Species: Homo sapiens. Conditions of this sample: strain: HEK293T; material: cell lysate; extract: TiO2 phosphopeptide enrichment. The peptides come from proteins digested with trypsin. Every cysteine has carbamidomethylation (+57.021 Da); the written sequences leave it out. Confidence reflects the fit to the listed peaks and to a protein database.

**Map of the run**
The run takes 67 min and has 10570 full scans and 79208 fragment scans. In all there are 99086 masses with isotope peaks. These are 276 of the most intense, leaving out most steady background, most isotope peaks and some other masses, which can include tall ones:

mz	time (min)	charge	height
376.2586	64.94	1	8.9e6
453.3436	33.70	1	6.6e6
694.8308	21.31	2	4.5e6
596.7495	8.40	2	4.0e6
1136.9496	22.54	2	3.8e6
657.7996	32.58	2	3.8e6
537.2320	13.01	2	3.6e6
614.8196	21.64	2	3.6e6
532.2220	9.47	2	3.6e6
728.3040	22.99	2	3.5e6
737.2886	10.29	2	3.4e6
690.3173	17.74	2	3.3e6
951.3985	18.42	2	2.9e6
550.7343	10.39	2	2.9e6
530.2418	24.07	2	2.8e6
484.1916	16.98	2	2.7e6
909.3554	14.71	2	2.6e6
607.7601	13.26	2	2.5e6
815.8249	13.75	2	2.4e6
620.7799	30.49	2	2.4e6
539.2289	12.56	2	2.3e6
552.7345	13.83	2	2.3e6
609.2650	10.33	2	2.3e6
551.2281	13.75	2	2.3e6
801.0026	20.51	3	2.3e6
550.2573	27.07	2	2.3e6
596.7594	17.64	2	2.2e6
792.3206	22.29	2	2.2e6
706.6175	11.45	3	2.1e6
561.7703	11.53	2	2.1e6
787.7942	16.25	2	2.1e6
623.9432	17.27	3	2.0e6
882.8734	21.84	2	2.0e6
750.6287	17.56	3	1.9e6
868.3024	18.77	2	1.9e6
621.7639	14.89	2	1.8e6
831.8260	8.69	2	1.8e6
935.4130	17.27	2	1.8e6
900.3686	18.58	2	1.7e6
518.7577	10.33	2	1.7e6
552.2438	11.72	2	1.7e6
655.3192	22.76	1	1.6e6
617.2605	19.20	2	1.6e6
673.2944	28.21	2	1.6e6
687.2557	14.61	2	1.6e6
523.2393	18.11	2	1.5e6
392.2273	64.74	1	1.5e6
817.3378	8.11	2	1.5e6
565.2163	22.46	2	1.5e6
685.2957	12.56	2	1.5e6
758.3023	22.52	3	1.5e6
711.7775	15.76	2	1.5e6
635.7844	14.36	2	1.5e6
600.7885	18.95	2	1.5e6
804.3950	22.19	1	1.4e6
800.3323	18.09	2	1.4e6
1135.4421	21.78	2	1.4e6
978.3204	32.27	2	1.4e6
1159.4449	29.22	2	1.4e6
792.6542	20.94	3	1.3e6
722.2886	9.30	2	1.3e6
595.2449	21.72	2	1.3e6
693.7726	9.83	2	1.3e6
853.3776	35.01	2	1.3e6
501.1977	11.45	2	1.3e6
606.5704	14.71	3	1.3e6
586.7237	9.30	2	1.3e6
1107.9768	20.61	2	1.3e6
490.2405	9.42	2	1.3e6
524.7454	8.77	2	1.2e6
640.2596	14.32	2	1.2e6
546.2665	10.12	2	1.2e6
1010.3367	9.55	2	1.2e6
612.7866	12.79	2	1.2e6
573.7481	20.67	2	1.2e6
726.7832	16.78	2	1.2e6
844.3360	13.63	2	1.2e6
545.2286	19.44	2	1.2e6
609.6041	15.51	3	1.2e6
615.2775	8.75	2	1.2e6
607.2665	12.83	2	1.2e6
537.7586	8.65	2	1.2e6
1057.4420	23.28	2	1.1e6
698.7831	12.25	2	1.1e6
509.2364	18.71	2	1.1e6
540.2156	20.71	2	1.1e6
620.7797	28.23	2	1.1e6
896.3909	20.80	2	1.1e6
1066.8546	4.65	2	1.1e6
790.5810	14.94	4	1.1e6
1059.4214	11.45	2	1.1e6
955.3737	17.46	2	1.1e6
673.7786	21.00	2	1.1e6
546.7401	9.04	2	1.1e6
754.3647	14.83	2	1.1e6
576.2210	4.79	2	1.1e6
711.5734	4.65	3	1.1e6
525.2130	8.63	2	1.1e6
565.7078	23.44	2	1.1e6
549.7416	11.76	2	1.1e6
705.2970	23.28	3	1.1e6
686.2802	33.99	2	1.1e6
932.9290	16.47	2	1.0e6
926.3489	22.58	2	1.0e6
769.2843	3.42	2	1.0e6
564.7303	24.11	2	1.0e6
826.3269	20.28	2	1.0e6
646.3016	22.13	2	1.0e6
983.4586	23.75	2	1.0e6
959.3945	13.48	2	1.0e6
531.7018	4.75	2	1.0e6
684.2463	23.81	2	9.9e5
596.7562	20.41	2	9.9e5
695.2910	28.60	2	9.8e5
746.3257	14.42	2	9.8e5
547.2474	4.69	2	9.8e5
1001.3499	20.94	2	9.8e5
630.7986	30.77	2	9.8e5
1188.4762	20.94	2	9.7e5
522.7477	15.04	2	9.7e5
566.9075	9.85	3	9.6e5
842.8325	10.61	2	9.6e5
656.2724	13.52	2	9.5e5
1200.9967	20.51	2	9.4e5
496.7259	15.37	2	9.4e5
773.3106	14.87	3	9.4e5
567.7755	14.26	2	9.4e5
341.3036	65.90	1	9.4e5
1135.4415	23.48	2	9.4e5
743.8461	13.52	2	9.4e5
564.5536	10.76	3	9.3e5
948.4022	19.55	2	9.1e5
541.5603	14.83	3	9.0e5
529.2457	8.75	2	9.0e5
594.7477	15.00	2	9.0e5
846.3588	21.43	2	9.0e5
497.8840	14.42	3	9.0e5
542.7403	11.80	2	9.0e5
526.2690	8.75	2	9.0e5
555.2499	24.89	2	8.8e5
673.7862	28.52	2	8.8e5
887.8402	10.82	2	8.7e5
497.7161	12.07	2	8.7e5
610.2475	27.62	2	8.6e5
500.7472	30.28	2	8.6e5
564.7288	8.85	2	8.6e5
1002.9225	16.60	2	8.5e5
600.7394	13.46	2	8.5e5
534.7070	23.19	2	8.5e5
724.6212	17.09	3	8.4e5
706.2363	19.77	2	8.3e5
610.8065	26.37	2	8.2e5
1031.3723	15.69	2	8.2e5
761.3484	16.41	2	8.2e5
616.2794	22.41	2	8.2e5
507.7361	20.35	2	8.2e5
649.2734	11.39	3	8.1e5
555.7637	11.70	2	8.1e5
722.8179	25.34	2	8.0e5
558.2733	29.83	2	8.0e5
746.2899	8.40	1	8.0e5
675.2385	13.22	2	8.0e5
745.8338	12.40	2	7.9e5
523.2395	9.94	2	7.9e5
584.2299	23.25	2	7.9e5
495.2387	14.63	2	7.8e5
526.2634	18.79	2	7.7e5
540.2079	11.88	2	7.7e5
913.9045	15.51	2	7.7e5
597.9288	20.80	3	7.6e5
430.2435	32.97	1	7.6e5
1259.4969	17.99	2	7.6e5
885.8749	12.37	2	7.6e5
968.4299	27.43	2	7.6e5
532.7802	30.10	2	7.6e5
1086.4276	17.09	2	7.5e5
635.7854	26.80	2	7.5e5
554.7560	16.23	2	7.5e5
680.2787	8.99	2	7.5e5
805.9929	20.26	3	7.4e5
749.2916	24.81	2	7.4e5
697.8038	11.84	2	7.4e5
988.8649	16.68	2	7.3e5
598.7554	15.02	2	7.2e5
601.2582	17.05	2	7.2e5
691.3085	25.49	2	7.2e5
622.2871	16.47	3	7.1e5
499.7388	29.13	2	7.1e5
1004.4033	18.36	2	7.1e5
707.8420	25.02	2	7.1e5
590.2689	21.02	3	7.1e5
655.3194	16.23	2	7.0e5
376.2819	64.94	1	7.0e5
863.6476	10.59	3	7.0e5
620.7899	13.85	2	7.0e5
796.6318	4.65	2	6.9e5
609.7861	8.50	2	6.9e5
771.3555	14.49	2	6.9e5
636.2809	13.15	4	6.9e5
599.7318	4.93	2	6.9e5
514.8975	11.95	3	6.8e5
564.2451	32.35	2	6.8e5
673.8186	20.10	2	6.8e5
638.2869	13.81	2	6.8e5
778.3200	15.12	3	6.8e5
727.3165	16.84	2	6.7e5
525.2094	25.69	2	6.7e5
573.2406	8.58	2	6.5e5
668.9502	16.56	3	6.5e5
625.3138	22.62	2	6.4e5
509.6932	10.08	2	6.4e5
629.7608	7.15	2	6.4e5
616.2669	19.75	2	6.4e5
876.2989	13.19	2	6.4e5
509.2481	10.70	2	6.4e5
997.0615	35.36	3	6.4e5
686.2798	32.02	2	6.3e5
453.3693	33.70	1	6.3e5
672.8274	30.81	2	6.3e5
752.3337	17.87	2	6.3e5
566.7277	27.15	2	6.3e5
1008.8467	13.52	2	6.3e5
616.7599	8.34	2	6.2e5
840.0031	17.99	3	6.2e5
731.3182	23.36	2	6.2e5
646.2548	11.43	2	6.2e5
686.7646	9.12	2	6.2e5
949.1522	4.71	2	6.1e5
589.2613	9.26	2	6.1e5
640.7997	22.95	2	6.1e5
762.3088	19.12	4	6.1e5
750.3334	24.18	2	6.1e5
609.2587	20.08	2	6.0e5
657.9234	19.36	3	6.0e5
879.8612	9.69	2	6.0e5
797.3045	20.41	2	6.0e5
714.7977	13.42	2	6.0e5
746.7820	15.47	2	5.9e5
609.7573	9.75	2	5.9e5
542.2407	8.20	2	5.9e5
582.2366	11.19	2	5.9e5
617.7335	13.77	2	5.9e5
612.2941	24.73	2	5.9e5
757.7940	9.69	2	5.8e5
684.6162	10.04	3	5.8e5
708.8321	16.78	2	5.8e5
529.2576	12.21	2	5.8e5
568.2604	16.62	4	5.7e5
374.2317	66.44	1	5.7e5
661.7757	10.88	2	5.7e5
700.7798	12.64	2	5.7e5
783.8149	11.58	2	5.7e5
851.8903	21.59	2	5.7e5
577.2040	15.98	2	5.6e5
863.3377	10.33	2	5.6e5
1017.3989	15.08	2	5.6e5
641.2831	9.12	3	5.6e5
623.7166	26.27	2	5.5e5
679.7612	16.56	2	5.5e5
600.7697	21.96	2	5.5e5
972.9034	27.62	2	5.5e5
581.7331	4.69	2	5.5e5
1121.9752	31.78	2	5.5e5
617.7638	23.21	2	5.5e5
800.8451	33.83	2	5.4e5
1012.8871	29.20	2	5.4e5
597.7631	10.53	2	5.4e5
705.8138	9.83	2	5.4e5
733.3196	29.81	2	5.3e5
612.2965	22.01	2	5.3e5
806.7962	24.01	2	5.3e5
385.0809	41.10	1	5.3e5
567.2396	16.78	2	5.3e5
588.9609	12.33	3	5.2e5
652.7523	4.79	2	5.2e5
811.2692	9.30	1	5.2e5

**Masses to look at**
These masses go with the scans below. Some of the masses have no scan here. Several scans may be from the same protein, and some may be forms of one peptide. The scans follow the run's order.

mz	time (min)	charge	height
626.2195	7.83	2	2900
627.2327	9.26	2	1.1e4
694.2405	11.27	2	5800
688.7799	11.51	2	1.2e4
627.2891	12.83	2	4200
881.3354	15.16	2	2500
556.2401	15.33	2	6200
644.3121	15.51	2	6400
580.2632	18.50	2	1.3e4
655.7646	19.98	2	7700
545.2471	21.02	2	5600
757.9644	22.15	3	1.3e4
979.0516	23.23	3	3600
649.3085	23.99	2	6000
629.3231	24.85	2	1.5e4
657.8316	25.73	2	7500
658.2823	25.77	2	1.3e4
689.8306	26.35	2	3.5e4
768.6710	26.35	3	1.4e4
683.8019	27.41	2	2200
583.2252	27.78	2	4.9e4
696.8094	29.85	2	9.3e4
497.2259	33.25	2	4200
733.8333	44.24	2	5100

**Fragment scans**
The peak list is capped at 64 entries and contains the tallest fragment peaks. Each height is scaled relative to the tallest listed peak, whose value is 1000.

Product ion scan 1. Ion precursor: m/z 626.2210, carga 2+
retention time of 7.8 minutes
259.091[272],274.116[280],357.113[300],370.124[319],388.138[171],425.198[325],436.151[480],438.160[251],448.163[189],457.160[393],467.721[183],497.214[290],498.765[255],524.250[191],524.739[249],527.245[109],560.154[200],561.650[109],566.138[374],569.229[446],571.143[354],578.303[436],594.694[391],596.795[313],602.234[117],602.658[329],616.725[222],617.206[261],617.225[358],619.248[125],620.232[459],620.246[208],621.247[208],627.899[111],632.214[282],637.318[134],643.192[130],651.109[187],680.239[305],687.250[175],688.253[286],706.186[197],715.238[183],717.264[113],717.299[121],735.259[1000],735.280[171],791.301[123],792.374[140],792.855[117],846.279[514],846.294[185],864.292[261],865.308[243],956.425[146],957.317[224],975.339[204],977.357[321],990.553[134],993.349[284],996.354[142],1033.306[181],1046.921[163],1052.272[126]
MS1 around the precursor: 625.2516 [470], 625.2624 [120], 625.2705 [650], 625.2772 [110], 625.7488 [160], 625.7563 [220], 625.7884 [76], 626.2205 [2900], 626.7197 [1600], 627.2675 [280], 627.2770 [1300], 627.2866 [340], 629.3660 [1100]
Possible sequences:
1. EEEEDTY(ph)EK, 0.99
Protein: 17S U2 SnRNP complex component HTATSF1 (HTATSF1, O43719)
Fragment ions:
y4	620.23
y5	735.26
y6	864.29
y7	993.35
b2	259.09
b3	388.14
b5	632.21
y6-H2O	846.29
y7-H2O	975.34
b3-H2O	370.12
b6-H2O	715.24
precursor-H2O²⁺	617.21

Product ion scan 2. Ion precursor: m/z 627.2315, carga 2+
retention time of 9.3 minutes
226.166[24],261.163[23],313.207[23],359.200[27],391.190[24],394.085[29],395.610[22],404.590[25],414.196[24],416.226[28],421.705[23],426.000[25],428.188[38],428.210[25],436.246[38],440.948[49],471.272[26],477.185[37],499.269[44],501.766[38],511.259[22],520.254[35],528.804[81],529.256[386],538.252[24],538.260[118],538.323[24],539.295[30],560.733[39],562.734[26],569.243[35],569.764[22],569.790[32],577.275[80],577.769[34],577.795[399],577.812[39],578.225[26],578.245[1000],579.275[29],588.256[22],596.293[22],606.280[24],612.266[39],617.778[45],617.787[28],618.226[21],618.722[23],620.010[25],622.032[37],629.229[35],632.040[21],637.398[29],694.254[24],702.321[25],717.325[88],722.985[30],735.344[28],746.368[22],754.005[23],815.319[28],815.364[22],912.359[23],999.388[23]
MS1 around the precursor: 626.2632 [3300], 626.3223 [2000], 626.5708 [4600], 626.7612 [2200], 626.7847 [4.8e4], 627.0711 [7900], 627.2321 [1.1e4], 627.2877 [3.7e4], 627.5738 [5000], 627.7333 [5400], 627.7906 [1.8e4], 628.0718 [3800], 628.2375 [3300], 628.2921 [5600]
Possible sequences:
1. RS(ph)DSVS(ph)ASER, 0.45
2. RSDS(ph)VS(ph)ASER, 0.40
3. RS(ph)DSVSAS(ph)ER, 0.05
4. RSDS(ph)VSAS(ph)ER, 0.05
Positional isomers that this scan does not fully resolve.
Protein: 17S U2 SnRNP complex component HTATSF1 (HTATSF1, O43719)
Fragment ions for the leading candidate:
y3	391.19
y5	629.23
y7	815.32
y8-H2O	912.36
y9-H3PO4	999.39
b4-H3PO4	428.19
b6-H3PO4	694.25
precursor-H3PO4²⁺	578.25
precursor-H2O²⁺	618.23
precursor-NH3²⁺	618.72

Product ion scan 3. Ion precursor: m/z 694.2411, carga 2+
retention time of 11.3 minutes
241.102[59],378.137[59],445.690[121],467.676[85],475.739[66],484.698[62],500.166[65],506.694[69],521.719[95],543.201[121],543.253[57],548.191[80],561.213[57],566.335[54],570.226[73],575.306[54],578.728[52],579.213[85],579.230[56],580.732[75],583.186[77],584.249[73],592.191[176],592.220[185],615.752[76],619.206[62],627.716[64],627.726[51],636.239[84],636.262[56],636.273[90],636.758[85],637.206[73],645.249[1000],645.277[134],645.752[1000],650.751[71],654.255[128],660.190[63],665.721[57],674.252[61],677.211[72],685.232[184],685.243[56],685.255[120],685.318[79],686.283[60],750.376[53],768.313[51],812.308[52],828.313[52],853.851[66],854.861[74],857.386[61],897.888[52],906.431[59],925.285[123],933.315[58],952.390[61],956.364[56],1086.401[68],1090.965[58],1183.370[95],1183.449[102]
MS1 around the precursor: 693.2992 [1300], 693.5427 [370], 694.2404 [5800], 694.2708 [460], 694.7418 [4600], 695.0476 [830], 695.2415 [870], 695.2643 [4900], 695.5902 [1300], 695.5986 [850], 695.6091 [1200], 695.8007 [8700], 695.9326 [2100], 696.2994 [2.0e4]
Possible sequences:
1. GFEEEHKDS(ph)DD, 0.99
Protein: Splicing factor 3B subunit 2 (SF3B2, Q13435)
Fragment ions:
y7	925.29
y9	1183.37
y9²⁺	592.19
y10²⁺	665.72
b5	592.22
b10²⁺	627.72
y5-H3PO4	561.21
y8-H3PO4	956.36
y9-H3PO4²⁺	543.20
y9-H2O²⁺	583.19
b10-H3PO4²⁺	578.73
b10-NH3²⁺	619.21
precursor-H3PO4²⁺	645.25
precursor-H2O²⁺	685.23
b10-H3PO4²⁺ 13C	579.23
precursor-H3PO4²⁺ 13C	645.75

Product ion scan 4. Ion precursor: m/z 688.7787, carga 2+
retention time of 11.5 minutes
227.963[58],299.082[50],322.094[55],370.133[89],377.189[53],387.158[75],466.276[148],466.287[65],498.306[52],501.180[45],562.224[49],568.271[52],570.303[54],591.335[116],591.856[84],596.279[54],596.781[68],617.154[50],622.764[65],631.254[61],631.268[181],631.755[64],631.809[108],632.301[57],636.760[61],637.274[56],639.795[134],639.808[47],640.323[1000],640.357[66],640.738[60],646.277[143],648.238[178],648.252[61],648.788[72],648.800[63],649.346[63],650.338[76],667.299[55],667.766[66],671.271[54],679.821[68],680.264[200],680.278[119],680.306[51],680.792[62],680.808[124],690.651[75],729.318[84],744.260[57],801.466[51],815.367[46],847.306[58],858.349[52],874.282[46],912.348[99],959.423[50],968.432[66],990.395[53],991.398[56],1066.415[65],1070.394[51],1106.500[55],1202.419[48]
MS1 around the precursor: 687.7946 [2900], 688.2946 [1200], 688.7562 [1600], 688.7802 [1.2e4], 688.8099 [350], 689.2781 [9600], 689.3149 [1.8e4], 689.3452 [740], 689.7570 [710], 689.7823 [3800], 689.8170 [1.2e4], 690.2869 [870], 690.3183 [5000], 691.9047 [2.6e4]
Possible sequences:
1. DRDVQDETY(ph)R, 0.98
Protein: Pseudouridylate synthase 1 homolog (PUS1, Q9Y606)
Fragment ions:
y4	648.24
y7	990.40
y9²⁺	631.27
b3	387.16
b6	729.32
b7	858.35
b8	959.42
b9	1202.42
y3-H2O	501.18
y6-NH3	874.28
b3-NH3	370.13
b5-H2O	596.28
precursor-H3PO4²⁺	639.80
precursor-NH3²⁺	680.26
y7 13C	991.40

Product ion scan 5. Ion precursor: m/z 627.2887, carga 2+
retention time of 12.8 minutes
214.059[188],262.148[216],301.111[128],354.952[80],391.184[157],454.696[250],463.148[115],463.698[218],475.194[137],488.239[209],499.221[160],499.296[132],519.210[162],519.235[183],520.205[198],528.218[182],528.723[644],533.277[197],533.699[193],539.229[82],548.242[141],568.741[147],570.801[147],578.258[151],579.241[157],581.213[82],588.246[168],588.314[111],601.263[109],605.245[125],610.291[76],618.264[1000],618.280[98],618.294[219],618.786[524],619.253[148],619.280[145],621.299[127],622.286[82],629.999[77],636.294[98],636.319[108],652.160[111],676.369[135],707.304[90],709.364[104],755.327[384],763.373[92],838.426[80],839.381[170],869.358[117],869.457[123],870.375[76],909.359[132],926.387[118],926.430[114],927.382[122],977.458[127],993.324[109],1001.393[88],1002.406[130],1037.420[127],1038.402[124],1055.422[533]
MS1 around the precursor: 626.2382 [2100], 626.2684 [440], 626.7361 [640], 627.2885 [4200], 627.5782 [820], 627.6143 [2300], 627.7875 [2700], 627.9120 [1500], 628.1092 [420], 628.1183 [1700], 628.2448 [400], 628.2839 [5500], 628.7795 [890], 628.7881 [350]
Possible sequences:
1. VVEGNHTVY(ph)R, 0.99
Protein: Cytohesin-1 (CYTH1, Q15438)
Fragment ions:
y4	618.26
y5	755.33
y6	869.36
y7	926.39
y7²⁺	463.70
y8	1055.42
y8²⁺	528.22
b6	636.32
y7-NH3	909.36
y7-H2O²⁺	454.70
y8-H2O	1037.42
y8-NH3	1038.40
y8-H2O²⁺	519.21
y9-H2O²⁺	568.74
b6-H2O	618.29
b6-NH3	619.28
precursor-H2O²⁺	618.28
precursor-NH3²⁺	618.79
HTVY(ph) internal	581.21
y7 13C	927.38

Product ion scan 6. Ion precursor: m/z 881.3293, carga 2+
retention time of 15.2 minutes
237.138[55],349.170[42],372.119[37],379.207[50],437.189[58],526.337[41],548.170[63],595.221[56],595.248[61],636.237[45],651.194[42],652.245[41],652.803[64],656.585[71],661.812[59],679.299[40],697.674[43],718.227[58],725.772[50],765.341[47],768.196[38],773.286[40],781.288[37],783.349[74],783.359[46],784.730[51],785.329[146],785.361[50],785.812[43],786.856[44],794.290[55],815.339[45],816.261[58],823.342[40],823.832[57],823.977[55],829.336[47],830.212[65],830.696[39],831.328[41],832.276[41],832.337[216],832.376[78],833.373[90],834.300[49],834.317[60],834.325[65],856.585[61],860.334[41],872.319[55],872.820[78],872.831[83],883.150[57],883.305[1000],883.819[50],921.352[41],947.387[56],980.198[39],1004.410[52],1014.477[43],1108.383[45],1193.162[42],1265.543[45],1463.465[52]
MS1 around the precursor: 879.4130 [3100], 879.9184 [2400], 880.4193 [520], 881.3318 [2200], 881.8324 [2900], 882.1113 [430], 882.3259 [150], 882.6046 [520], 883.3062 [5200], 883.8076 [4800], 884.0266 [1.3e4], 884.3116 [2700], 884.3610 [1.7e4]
Possible sequences:
1. SSS(ph)PRGEASSLNGES(ph)H, 0.55
2. SSS(ph)PRGEAS(ph)SLNGESH, 0.15
3. SSS(ph)PRGEASS(ph)LNGESH, 0.05
4. S(ph)SSPRGEASSLNGES(ph)H, 0.05
5. something else, 0.20
Positional isomers that this scan does not fully resolve.
Protein: YY1-associated factor 2 (YAF2, Q8IY57)
Fragment ions for the leading candidate:
y14²⁺	794.29
b5	595.22
b6	652.25
b7	781.29
y13-H3PO4²⁺	661.81
b8-H2O	834.32
b9-H2O	921.35
precursor-H3PO4²⁺	832.34
precursor-H2O²⁺	872.32
precursor-NH3²⁺	872.82

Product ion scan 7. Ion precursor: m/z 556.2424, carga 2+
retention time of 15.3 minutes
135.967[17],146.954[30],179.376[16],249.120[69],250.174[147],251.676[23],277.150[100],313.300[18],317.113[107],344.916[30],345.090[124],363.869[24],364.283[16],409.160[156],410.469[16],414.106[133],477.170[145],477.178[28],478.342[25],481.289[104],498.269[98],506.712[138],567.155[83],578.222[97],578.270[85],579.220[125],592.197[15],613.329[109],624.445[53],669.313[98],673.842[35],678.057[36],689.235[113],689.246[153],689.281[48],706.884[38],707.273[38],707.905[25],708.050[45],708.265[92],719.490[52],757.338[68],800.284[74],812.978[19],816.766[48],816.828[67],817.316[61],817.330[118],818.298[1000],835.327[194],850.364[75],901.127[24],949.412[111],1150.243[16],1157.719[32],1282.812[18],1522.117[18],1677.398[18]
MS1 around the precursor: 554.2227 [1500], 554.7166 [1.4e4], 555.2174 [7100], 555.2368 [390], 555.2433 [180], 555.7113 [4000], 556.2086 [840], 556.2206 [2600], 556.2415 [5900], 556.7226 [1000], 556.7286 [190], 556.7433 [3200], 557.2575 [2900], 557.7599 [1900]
Possible sequences:
1. YLQETY(ph)SK, 0.99
Protein: Ubiquitin-conjugating enzyme E2 C (UBE2C, O00762)
Fragment ions:
y3	477.18
y4	578.22
y5	707.27
y6	835.33
b2	277.15
y5-H2O	689.25
y6-H2O	817.32
y6-NH3	818.30
y6-H2O²⁺	409.16

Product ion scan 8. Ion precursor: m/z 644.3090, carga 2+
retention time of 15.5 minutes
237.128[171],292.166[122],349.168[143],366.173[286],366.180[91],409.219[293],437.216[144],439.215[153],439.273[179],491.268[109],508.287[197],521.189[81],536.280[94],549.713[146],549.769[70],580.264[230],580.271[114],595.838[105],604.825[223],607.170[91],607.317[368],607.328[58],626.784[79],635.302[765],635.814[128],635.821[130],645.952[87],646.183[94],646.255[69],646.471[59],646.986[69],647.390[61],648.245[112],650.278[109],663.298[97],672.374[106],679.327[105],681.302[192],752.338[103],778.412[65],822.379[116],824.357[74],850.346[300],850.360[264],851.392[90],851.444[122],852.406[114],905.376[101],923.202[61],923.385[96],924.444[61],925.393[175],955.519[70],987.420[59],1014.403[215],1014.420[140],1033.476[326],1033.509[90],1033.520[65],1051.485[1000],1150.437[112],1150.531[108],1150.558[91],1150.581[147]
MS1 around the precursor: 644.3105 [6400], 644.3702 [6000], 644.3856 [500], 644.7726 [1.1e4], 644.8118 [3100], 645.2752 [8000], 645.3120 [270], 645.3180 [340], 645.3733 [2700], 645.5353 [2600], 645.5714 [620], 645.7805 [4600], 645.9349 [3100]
Possible sequences:
1. HVEAVAY(ph)YKK, 0.80
2. HVEAVAYY(ph)KK, 0.20
Positional isomers that this scan does not fully resolve.
Protein: Small glutamine-rich tetratricopeptide repeat-containing protein alpha (SGTA, O43765)
Fragment ions for the leading candidate:
y4	681.30
y5	752.34
y6	851.39
y8	1051.49
y9	1150.56
b3	366.18
b4	437.22
b5	536.28
b6	607.32
b7	850.35
y8-H2O	1033.48
a4	409.22
a5	508.29
precursor-H2O²⁺	635.30

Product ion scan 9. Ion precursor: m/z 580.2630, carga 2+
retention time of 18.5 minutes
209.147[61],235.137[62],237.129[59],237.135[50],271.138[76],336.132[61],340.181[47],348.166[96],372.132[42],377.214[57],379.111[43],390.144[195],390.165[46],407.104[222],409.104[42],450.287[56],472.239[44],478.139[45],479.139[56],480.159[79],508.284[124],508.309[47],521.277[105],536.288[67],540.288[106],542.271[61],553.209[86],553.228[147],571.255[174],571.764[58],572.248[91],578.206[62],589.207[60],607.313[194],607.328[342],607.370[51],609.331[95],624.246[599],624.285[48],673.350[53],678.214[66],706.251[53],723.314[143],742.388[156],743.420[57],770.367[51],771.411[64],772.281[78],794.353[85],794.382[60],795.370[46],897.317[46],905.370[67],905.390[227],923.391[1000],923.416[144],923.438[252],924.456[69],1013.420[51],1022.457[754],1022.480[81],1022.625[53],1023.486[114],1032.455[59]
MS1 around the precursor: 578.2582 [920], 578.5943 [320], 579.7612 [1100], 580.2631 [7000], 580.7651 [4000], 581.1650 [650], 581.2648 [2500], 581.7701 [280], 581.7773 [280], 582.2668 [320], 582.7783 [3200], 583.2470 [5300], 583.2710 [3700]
Possible sequences:
1. HVEAVAYY(ph)K, 0.98
Protein: Small glutamine-rich tetratricopeptide repeat-containing protein alpha (SGTA, O43765)
Fragment ions:
y2	390.14
y3	553.21
y4	624.25
y5	723.31
y6	794.35
y7	923.39
y8	1022.46
b2	237.14
b5	536.29
b6	607.31
b8	1013.42
y2-H2O	372.13
y7-H2O	905.39
b3-H2O	348.17
precursor-H2O²⁺	571.26
YY(ph) internal	407.10
AYY(ph) internal	478.14

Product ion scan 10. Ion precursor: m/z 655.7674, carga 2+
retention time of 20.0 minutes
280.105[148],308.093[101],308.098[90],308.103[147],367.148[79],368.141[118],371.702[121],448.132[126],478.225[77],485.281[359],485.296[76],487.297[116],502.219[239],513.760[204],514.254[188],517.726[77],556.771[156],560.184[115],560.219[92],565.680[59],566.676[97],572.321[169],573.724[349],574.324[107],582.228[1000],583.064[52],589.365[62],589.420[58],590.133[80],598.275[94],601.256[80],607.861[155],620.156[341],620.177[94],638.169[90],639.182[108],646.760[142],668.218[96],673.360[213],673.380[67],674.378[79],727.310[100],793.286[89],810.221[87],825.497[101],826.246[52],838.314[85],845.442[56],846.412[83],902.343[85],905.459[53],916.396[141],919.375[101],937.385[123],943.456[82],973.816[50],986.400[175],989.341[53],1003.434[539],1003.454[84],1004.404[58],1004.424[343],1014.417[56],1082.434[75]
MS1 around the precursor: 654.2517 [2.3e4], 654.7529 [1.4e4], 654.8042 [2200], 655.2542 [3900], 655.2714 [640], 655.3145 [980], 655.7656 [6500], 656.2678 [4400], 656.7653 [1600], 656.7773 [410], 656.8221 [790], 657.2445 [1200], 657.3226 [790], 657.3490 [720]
Possible sequences:
1. FCSY(ph)TSPNVR, 0.99
Protein: Zinc finger protein 462 (ZNF462, Q96JM2)
Fragment ions:
y4	485.28
y5	572.32
y6	673.36
y7	916.40
y8	1003.43
y8²⁺	502.22
y9²⁺	582.23
b2	308.10
b4	638.17
b6	826.25
y8-NH3	986.40
y9-NH3²⁺	573.72
b4-H2O	620.16
a3	367.15
precursor-H2O²⁺	646.76

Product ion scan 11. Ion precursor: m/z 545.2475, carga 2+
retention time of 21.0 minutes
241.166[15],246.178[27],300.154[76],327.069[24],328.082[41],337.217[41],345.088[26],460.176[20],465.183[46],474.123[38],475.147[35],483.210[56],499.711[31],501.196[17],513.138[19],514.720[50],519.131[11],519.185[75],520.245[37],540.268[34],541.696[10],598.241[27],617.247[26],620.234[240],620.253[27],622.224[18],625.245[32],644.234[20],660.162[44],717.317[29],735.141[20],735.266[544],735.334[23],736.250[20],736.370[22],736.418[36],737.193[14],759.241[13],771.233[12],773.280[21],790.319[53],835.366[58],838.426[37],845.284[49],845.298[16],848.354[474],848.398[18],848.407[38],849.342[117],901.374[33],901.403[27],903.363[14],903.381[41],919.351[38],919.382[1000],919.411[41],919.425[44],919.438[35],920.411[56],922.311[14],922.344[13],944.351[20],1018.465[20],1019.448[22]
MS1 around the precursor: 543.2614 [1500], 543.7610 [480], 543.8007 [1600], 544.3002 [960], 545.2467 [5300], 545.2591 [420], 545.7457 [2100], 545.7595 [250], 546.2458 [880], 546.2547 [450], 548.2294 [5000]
Possible sequences:
1. AVALDTY(ph)EK, 0.99
Protein: Conserved oligomeric Golgi complex subunit 4 (COG4, Q9H9E3)
Fragment ions:
y3	519.19
y4	620.23
y5	735.27
y6	848.35
y7	919.38
y8	1018.47
y7-H2O	901.37
b4-H2O	337.22
ALD internal	300.15
TY(ph) internal	345.09

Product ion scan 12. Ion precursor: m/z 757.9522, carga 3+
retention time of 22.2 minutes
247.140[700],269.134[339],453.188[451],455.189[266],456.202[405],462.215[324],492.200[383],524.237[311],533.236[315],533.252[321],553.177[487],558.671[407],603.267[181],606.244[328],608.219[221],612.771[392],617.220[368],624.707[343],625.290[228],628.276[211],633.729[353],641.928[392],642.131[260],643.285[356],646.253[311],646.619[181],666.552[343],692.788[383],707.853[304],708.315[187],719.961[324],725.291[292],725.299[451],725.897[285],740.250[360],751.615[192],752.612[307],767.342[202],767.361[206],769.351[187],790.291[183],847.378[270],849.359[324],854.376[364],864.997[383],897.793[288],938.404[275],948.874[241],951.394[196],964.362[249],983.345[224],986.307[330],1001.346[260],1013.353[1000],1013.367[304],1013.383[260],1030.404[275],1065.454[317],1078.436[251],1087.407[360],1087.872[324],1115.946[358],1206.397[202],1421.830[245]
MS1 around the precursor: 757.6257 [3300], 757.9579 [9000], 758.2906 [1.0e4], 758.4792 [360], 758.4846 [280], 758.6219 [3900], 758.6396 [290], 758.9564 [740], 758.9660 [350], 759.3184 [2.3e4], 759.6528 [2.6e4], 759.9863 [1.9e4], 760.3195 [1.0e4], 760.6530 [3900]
Possible sequences:
1. VFDDES(ph)DEKEDEEYADEK, 0.90
Protein: 17S U2 SnRNP complex component HTATSF1 (HTATSF1, O43719)
Fragment ions:
y4	462.22
y5	625.29
y10²⁺	628.28
y11²⁺	692.79
y16²⁺	1013.35
b2	247.14
b5	606.24
y16-H3PO4²⁺	964.36
b7-H3PO4	790.29
b11-H3PO4²⁺	646.25
precursor-H3PO4³⁺	725.29

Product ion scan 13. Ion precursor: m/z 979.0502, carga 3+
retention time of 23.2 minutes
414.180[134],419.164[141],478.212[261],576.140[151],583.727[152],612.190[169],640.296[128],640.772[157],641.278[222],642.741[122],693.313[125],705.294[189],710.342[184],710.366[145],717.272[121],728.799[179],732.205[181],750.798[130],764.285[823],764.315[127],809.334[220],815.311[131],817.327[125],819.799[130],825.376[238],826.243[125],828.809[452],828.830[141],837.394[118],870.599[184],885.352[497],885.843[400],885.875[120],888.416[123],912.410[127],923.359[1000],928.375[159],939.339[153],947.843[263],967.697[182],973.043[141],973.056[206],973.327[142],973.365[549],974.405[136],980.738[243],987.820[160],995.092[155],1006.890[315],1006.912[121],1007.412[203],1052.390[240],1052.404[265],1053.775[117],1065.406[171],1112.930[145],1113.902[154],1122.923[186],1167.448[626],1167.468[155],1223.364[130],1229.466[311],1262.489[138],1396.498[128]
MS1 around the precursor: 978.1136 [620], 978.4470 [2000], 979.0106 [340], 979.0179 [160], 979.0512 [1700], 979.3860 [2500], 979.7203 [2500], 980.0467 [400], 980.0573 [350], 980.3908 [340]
Possible sequences:
1. HSTSPSLDSEY(ph)NEELNEDDSQSDEK, 0.99
Protein: Replication factor C subunit 1 (RFC1, P35251)
Fragment ions:
y4	478.21
y6	693.31
y8	923.36
y9	1052.40
y10²⁺	583.73
y15²⁺	947.84
b7	710.34
b8	825.38
b9	912.41
b11²⁺	642.74
b13²⁺	764.29
b14²⁺	828.81
b15²⁺	885.35
b17²⁺	1006.89
b21²⁺	1229.47
y11-NH3	1262.49
y14-H2O²⁺	817.33
y15-NH3²⁺	939.34
b14-H2O²⁺	819.80
b19-H2O²⁺	1112.93
precursor-H2O³⁺	973.04
precursor-NH3³⁺	973.37

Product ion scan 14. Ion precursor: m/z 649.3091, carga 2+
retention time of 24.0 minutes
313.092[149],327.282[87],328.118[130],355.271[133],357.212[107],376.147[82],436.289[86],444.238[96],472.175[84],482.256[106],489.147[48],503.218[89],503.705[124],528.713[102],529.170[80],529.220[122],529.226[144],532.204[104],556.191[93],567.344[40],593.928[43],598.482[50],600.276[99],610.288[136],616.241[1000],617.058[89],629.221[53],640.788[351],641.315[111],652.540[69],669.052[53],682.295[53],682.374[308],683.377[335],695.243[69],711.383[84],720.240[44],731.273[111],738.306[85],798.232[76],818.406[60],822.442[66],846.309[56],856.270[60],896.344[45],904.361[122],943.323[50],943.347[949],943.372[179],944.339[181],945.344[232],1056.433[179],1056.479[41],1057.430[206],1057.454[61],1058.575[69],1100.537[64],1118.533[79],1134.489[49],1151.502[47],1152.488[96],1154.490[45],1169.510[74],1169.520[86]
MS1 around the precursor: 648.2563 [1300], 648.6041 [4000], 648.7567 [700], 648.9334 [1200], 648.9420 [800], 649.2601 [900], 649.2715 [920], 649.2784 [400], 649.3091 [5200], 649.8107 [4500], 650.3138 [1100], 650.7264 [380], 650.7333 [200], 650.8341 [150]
Possible sequences:
1. KLLPDDPY(ph)EK, 0.99
Protein: Glutathione S-transferase omega-1 (GSTO1, P78417)
Fragment ions:
y4	616.24
y5	731.27
y7	943.35
y7²⁺	472.18
y8	1056.43
y8²⁺	528.71
y9	1169.51
b3	355.27
b5	567.34
b6	682.37
b9	1151.50
y9-NH3	1152.49
b8-NH3²⁺	503.22
b9-NH3	1134.49
a3	327.28
precursor-NH3²⁺	640.79
y8²⁺ 13C	529.22
y8 13C	1057.43

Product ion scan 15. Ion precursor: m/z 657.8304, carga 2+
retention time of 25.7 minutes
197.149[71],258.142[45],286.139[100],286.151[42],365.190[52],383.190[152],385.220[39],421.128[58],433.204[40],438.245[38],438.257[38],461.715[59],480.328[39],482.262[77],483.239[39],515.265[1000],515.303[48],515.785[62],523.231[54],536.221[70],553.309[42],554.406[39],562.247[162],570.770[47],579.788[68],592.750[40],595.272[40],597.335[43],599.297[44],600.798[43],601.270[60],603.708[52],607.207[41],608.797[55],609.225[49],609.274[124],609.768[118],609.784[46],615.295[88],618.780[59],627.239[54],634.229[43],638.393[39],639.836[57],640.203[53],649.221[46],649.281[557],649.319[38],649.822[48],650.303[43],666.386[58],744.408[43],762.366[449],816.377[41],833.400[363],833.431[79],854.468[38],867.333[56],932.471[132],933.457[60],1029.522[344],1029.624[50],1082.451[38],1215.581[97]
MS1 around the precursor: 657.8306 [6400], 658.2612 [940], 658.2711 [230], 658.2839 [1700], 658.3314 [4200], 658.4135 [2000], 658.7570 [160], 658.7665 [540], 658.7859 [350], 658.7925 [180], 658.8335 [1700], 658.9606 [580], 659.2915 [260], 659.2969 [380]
Possible sequences:
1. VGEPVALSEEER, 0.99
Protein: Splicing factor 3B subunit 2 (SF3B2, Q13435)
Fragment ions:
y3	433.20
y4	562.25
y5	649.28
y6	762.37
y7	833.40
y8	932.47
y9	1029.52
y9²⁺	515.27
y10²⁺	579.79
y11	1215.58
b3	286.14
b4	383.19
b5	482.26
b7	666.39
y2-H2O	286.15
y7-NH3	816.38
y11-H2O²⁺	599.30
a3	258.14
precursor-NH3²⁺	649.32
precursor-NH3²⁺ 13C	649.82

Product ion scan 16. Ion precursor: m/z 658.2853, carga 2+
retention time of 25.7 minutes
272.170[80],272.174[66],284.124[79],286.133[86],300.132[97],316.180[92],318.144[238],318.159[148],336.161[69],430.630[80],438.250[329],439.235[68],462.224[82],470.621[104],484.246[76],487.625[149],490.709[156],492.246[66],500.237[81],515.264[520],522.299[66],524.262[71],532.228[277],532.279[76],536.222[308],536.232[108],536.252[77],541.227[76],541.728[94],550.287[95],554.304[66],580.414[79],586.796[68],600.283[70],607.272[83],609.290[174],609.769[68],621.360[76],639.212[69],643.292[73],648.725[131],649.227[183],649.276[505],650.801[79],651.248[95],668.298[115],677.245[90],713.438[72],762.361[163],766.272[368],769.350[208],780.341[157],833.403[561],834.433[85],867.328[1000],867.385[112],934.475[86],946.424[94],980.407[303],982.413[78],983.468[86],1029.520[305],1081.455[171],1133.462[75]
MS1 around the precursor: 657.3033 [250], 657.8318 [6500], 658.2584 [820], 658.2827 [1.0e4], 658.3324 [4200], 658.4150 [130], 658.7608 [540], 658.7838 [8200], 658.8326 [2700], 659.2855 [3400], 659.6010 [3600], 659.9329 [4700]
Possible sequences:
1. FSTLTDDPS(ph)PR, 0.99
Protein: GTPase-activating protein and VPS9 domain-containing protein 1 (GAPVD1, Q14C86)
Fragment ions:
y2	272.17
y4	536.22
y5	651.25
y6	766.27
y7	867.33
y8	980.41
y8²⁺	490.71
y9	1081.46
y9²⁺	541.23
b3	336.16
b5	550.29
b7	780.34
y4-H3PO4	438.25
y6-H3PO4	668.30
y7-H3PO4	769.35
y9-H3PO4	983.47
y9-H3PO4²⁺	492.25
y9-H2O²⁺	532.23
b3-H2O	318.14
b5-H2O	532.28
b9-H3PO4	946.42
precursor-H3PO4²⁺	609.29
precursor-H2O²⁺	649.28
y9²⁺ 13C	541.73

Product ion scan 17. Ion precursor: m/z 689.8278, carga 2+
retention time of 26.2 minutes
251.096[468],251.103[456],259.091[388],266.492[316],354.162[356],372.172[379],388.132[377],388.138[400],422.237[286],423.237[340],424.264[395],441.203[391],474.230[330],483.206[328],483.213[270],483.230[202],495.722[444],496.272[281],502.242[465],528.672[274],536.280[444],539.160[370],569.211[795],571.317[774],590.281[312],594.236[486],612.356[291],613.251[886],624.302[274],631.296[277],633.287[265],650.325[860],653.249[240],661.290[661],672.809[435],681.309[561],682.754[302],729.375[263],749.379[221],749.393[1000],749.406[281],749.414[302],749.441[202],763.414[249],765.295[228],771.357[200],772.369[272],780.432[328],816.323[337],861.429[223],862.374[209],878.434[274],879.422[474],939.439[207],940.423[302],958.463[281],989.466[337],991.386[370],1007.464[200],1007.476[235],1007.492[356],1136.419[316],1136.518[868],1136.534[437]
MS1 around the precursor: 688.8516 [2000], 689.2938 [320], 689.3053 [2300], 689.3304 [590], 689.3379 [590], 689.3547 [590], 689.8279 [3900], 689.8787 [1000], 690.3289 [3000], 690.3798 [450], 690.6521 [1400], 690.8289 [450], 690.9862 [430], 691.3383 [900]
Possible sequences:
1. ELEEEVNNFQK, 0.99
Protein: Septin-11 (SEPTIN11, Q9NVA2)
Fragment ions:
y3	422.24
y4	536.28
y5	650.33
y6	749.39
y7	878.43
y8	1007.48
y9	1136.52
b3	372.17
y8-H2O	989.47
b3-H2O	354.16
b4-H2O	483.21
precursor-NH3²⁺	681.31
EEE internal	388.13

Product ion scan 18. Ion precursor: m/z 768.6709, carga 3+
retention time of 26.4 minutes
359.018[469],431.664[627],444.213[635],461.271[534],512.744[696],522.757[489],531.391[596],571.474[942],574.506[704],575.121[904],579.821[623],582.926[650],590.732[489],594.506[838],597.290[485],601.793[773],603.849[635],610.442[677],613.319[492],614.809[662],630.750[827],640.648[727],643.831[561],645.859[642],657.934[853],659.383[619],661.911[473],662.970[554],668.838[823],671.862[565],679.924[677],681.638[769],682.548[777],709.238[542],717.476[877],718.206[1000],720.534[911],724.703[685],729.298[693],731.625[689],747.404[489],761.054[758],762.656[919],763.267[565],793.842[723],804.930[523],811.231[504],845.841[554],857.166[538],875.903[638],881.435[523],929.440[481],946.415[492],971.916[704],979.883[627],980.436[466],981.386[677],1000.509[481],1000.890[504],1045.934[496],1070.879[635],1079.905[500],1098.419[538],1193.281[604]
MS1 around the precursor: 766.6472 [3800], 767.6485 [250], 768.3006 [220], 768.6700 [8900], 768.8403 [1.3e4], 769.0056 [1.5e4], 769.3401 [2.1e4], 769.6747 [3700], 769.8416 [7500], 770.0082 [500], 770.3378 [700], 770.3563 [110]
Possible sequences:
1. S(ph)KEEYQQTWYHEGPNSLK, 0.30
2. SKEEY(ph)QQTWYHEGPNSLK, 0.15
3. SKEEYQQTWY(ph)HEGPNSLK, 0.10
4. something else, 0.45
Positional isomers that this scan does not fully resolve.
Protein: U4/U6 small nuclear ribonucleoprotein Prp4 (PRPF4, O43172), if the peptide is right
Fragment ions for the leading candidate:
y4	461.27
y8	881.44
y9²⁺	522.76
y14²⁺	875.90
b9²⁺	630.75
precursor-H2O³⁺	762.66

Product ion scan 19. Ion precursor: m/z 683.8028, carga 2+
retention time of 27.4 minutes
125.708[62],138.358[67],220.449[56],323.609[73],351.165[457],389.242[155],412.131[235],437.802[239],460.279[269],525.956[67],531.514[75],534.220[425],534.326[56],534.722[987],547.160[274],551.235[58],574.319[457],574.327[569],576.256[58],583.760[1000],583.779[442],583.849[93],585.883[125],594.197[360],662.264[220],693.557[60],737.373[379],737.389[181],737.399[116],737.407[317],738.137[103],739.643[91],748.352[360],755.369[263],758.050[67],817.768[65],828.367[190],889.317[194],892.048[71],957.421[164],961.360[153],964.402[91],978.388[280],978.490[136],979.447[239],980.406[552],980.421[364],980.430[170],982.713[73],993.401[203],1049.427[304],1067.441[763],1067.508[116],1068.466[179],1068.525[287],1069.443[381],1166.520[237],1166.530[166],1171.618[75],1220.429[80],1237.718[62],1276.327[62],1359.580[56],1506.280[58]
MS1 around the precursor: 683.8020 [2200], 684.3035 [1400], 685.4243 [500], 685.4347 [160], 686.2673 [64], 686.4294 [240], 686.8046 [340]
Possible sequences:
1. EAVSY(ph)YNALEK, 0.98
Protein: Protein Spindly (SPDL1, Q96EA4)
Fragment ions:
y3	389.24
y4	460.28
y5	574.32
y6	737.39
y7	980.41
y8	1067.44
y8²⁺	534.22
y9	1166.52
y9²⁺	583.76
y8-H2O	1049.43
b7-H2O	889.32

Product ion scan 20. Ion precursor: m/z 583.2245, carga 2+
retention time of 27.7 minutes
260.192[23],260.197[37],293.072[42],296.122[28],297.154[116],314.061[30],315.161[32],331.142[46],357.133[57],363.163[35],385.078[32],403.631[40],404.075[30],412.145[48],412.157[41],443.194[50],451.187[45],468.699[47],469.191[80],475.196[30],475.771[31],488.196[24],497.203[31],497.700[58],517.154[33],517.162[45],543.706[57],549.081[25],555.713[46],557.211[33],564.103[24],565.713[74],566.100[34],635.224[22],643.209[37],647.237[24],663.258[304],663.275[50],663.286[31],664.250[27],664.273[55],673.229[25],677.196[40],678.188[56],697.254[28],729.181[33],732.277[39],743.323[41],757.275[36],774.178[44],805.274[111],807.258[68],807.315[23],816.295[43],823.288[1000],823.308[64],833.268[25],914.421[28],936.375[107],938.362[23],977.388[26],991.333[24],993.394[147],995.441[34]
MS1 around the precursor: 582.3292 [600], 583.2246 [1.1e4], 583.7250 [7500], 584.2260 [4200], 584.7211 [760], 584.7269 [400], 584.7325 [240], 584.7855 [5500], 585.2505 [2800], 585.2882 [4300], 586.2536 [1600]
Possible sequences:
1. GDGLCCY(ph)LK, 0.99
Protein: 17S U2 SnRNP complex component HTATSF1 (HTATSF1, O43719)
Fragment ions:
y2	260.20
y4	663.26
y5	823.29
y5²⁺	412.15
y6	936.38
y7	993.39
y7²⁺	497.20
y5-NH3²⁺	403.63
GLC internal	331.14
CY(ph)L internal	517.15
CCY(ph) internal	564.10

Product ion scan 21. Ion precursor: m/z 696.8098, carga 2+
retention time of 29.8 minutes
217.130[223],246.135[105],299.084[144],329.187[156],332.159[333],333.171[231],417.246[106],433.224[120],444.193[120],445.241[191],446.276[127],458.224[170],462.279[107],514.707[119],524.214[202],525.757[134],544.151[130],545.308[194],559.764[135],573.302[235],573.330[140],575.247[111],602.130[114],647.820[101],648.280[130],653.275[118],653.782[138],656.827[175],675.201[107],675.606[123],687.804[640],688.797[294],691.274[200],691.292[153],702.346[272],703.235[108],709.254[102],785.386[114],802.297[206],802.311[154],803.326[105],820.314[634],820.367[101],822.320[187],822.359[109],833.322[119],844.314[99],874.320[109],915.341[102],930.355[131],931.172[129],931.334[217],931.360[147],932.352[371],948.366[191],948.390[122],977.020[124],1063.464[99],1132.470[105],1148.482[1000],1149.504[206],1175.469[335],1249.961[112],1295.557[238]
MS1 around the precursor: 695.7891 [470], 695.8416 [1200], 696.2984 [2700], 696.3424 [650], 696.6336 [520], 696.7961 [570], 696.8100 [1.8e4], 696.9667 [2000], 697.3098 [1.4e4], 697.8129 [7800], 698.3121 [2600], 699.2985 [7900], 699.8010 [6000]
Possible sequences:
1. PFSLQETY(ph)EAK, 0.99
Protein: Septin-11 (SEPTIN11, Q9NVA2) (or a close relative)
Fragment ions:
y5	691.27
y6	820.31
y7	948.37
y9	1148.48
y10	1295.56
y10²⁺	648.28
b3	332.16
b4	445.24
b5	573.30
b6	702.35
b9	1175.47
y3-H2O	329.19
y6-H2O	802.30
y7-H2O	930.36
y7-NH3	931.33
b7-H2O	785.39
a2	217.13
a4	417.25
a5	545.31
precursor-H3PO4²⁺	647.82
precursor-H2O²⁺	687.80
SLQE internal	458.22
y7-H2O 13C	931.36

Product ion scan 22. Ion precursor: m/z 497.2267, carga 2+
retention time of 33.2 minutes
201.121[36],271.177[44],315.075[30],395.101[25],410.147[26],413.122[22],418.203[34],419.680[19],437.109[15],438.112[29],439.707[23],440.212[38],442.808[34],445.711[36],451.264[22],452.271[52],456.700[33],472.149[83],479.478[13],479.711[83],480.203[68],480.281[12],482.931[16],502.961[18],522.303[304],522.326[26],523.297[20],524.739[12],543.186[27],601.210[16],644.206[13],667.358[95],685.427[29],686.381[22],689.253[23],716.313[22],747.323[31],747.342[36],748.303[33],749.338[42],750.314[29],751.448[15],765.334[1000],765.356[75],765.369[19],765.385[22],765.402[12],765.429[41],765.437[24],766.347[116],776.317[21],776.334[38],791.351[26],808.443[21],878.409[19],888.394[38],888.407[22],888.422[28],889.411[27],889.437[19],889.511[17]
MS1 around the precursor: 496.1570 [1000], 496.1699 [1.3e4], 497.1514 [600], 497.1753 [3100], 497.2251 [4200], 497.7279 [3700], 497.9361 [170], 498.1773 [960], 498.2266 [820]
Possible sequences:
1. DIY(ph)AYLR, 0.99
Protein: G2/mitotic-specific cyclin-B1 (CCNB1, P14635)
Fragment ions:
y3	451.26
y4	522.30
y5	765.33
y6	878.41
y6²⁺	439.71
b3	472.15
b4	543.19
y2-NH3	271.18
y5-NH3	748.30
a2	201.12
Y(ph)A internal	315.08

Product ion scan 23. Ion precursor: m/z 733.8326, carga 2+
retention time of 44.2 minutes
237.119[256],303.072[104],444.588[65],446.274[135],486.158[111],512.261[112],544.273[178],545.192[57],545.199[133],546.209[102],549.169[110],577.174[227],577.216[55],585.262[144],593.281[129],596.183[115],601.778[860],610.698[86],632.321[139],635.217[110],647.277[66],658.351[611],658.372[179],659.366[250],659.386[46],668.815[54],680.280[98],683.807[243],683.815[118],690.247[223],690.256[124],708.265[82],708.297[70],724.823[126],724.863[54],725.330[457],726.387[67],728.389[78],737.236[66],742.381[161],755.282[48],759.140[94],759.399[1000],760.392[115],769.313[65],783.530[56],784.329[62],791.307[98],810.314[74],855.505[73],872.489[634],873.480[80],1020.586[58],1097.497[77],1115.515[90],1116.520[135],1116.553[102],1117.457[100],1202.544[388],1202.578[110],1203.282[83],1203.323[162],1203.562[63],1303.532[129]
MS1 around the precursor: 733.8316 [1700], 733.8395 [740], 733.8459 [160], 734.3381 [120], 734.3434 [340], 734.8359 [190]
Possible sequences:
1. TYSY(ph)LTPDLWK, 0.99
Protein: Small ribosomal subunit protein uS5 (RPS2, P15880)
Fragment ions:
y3	446.27
y5	658.35
y6	759.40
y7	872.49
y8	1115.52
y9	1202.54
y9²⁺	601.78
b5	708.27
y4-NH3	544.27
y6-NH3	742.38
y8-H2O	1097.50
b4-H2O	577.17
b5-H2O	690.26
b6-H2O	791.31
precursor-H2O²⁺	724.82
SY(ph)LT internal	545.20

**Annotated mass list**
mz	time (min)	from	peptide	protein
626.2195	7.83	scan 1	EEEEDTY(ph)EK	HTATSF1
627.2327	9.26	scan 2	RS(ph)DSVS(ph)ASER (site uncertain)	HTATSF1
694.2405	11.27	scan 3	GFEEEHKDS(ph)DD	SF3B2
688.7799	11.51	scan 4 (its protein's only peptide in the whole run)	DRDVQDETY(ph)R	PUS1 (rests on one peptide)
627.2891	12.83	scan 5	VVEGNHTVY(ph)R	CYTH1
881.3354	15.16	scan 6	SSS(ph)PRGEASSLNGES(ph)H (site uncertain)	YAF2
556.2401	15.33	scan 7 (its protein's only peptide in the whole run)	YLQETY(ph)SK	UBE2C (rests on one peptide)
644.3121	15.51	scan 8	HVEAVAY(ph)YKK (site uncertain)	SGTA
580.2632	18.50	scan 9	HVEAVAYY(ph)K	SGTA
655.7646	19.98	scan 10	FCSY(ph)TSPNVR	ZNF462
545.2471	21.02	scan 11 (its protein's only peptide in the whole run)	AVALDTY(ph)EK	COG4 (rests on one peptide)
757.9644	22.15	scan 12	VFDDES(ph)DEKEDEEYADEK	HTATSF1
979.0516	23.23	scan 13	HSTSPSLDSEY(ph)NEELNEDDSQSDEK	RFC1
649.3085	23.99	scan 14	KLLPDDPY(ph)EK	GSTO1
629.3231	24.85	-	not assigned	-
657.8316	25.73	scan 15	VGEPVALSEEER	SF3B2
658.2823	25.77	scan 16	FSTLTDDPS(ph)PR	GAPVD1
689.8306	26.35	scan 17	ELEEEVNNFQK	SEPTIN11
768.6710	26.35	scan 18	S(ph)KEEYQQTWYHEGPNSLK (only a guess)	PRPF4, if the peptide is right
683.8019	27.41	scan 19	EAVSY(ph)YNALEK	SPDL1
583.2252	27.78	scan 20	GDGLCCY(ph)LK	HTATSF1
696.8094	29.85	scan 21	PFSLQETY(ph)EAK	SEPTIN11 (or a close relative)
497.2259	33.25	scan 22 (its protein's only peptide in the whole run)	DIY(ph)AYLR	CCNB1 (rests on one peptide)
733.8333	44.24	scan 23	TYSY(ph)LTPDLWK	RPS2

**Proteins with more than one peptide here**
- Scans 1, 2, 12 and 20: 4 peptides of 17S U2 SnRNP complex component HTATSF1 (HTATSF1, O43719). These scans cover residues 182-190, 384-393 and 628-654 of its 755 residues.
- Scans 3 and 15: 2 peptides of Splicing factor 3B subunit 2 (SF3B2, Q13435). These scans cover residues 135-146 and 423-433 of its 895 residues.
- Scans 8 and 9: 2 peptides of Small glutamine-rich tetratricopeptide repeat-containing protein alpha (SGTA, O43765). These scans cover residues 175-184 of its 313 residues.
- Scans 17 and 21: 2 peptides of Septin-11 (SEPTIN11, Q9NVA2). These scans cover residues 316-326 and 387-397 of its 429 residues. 1 of the peptides could also come from a close relative.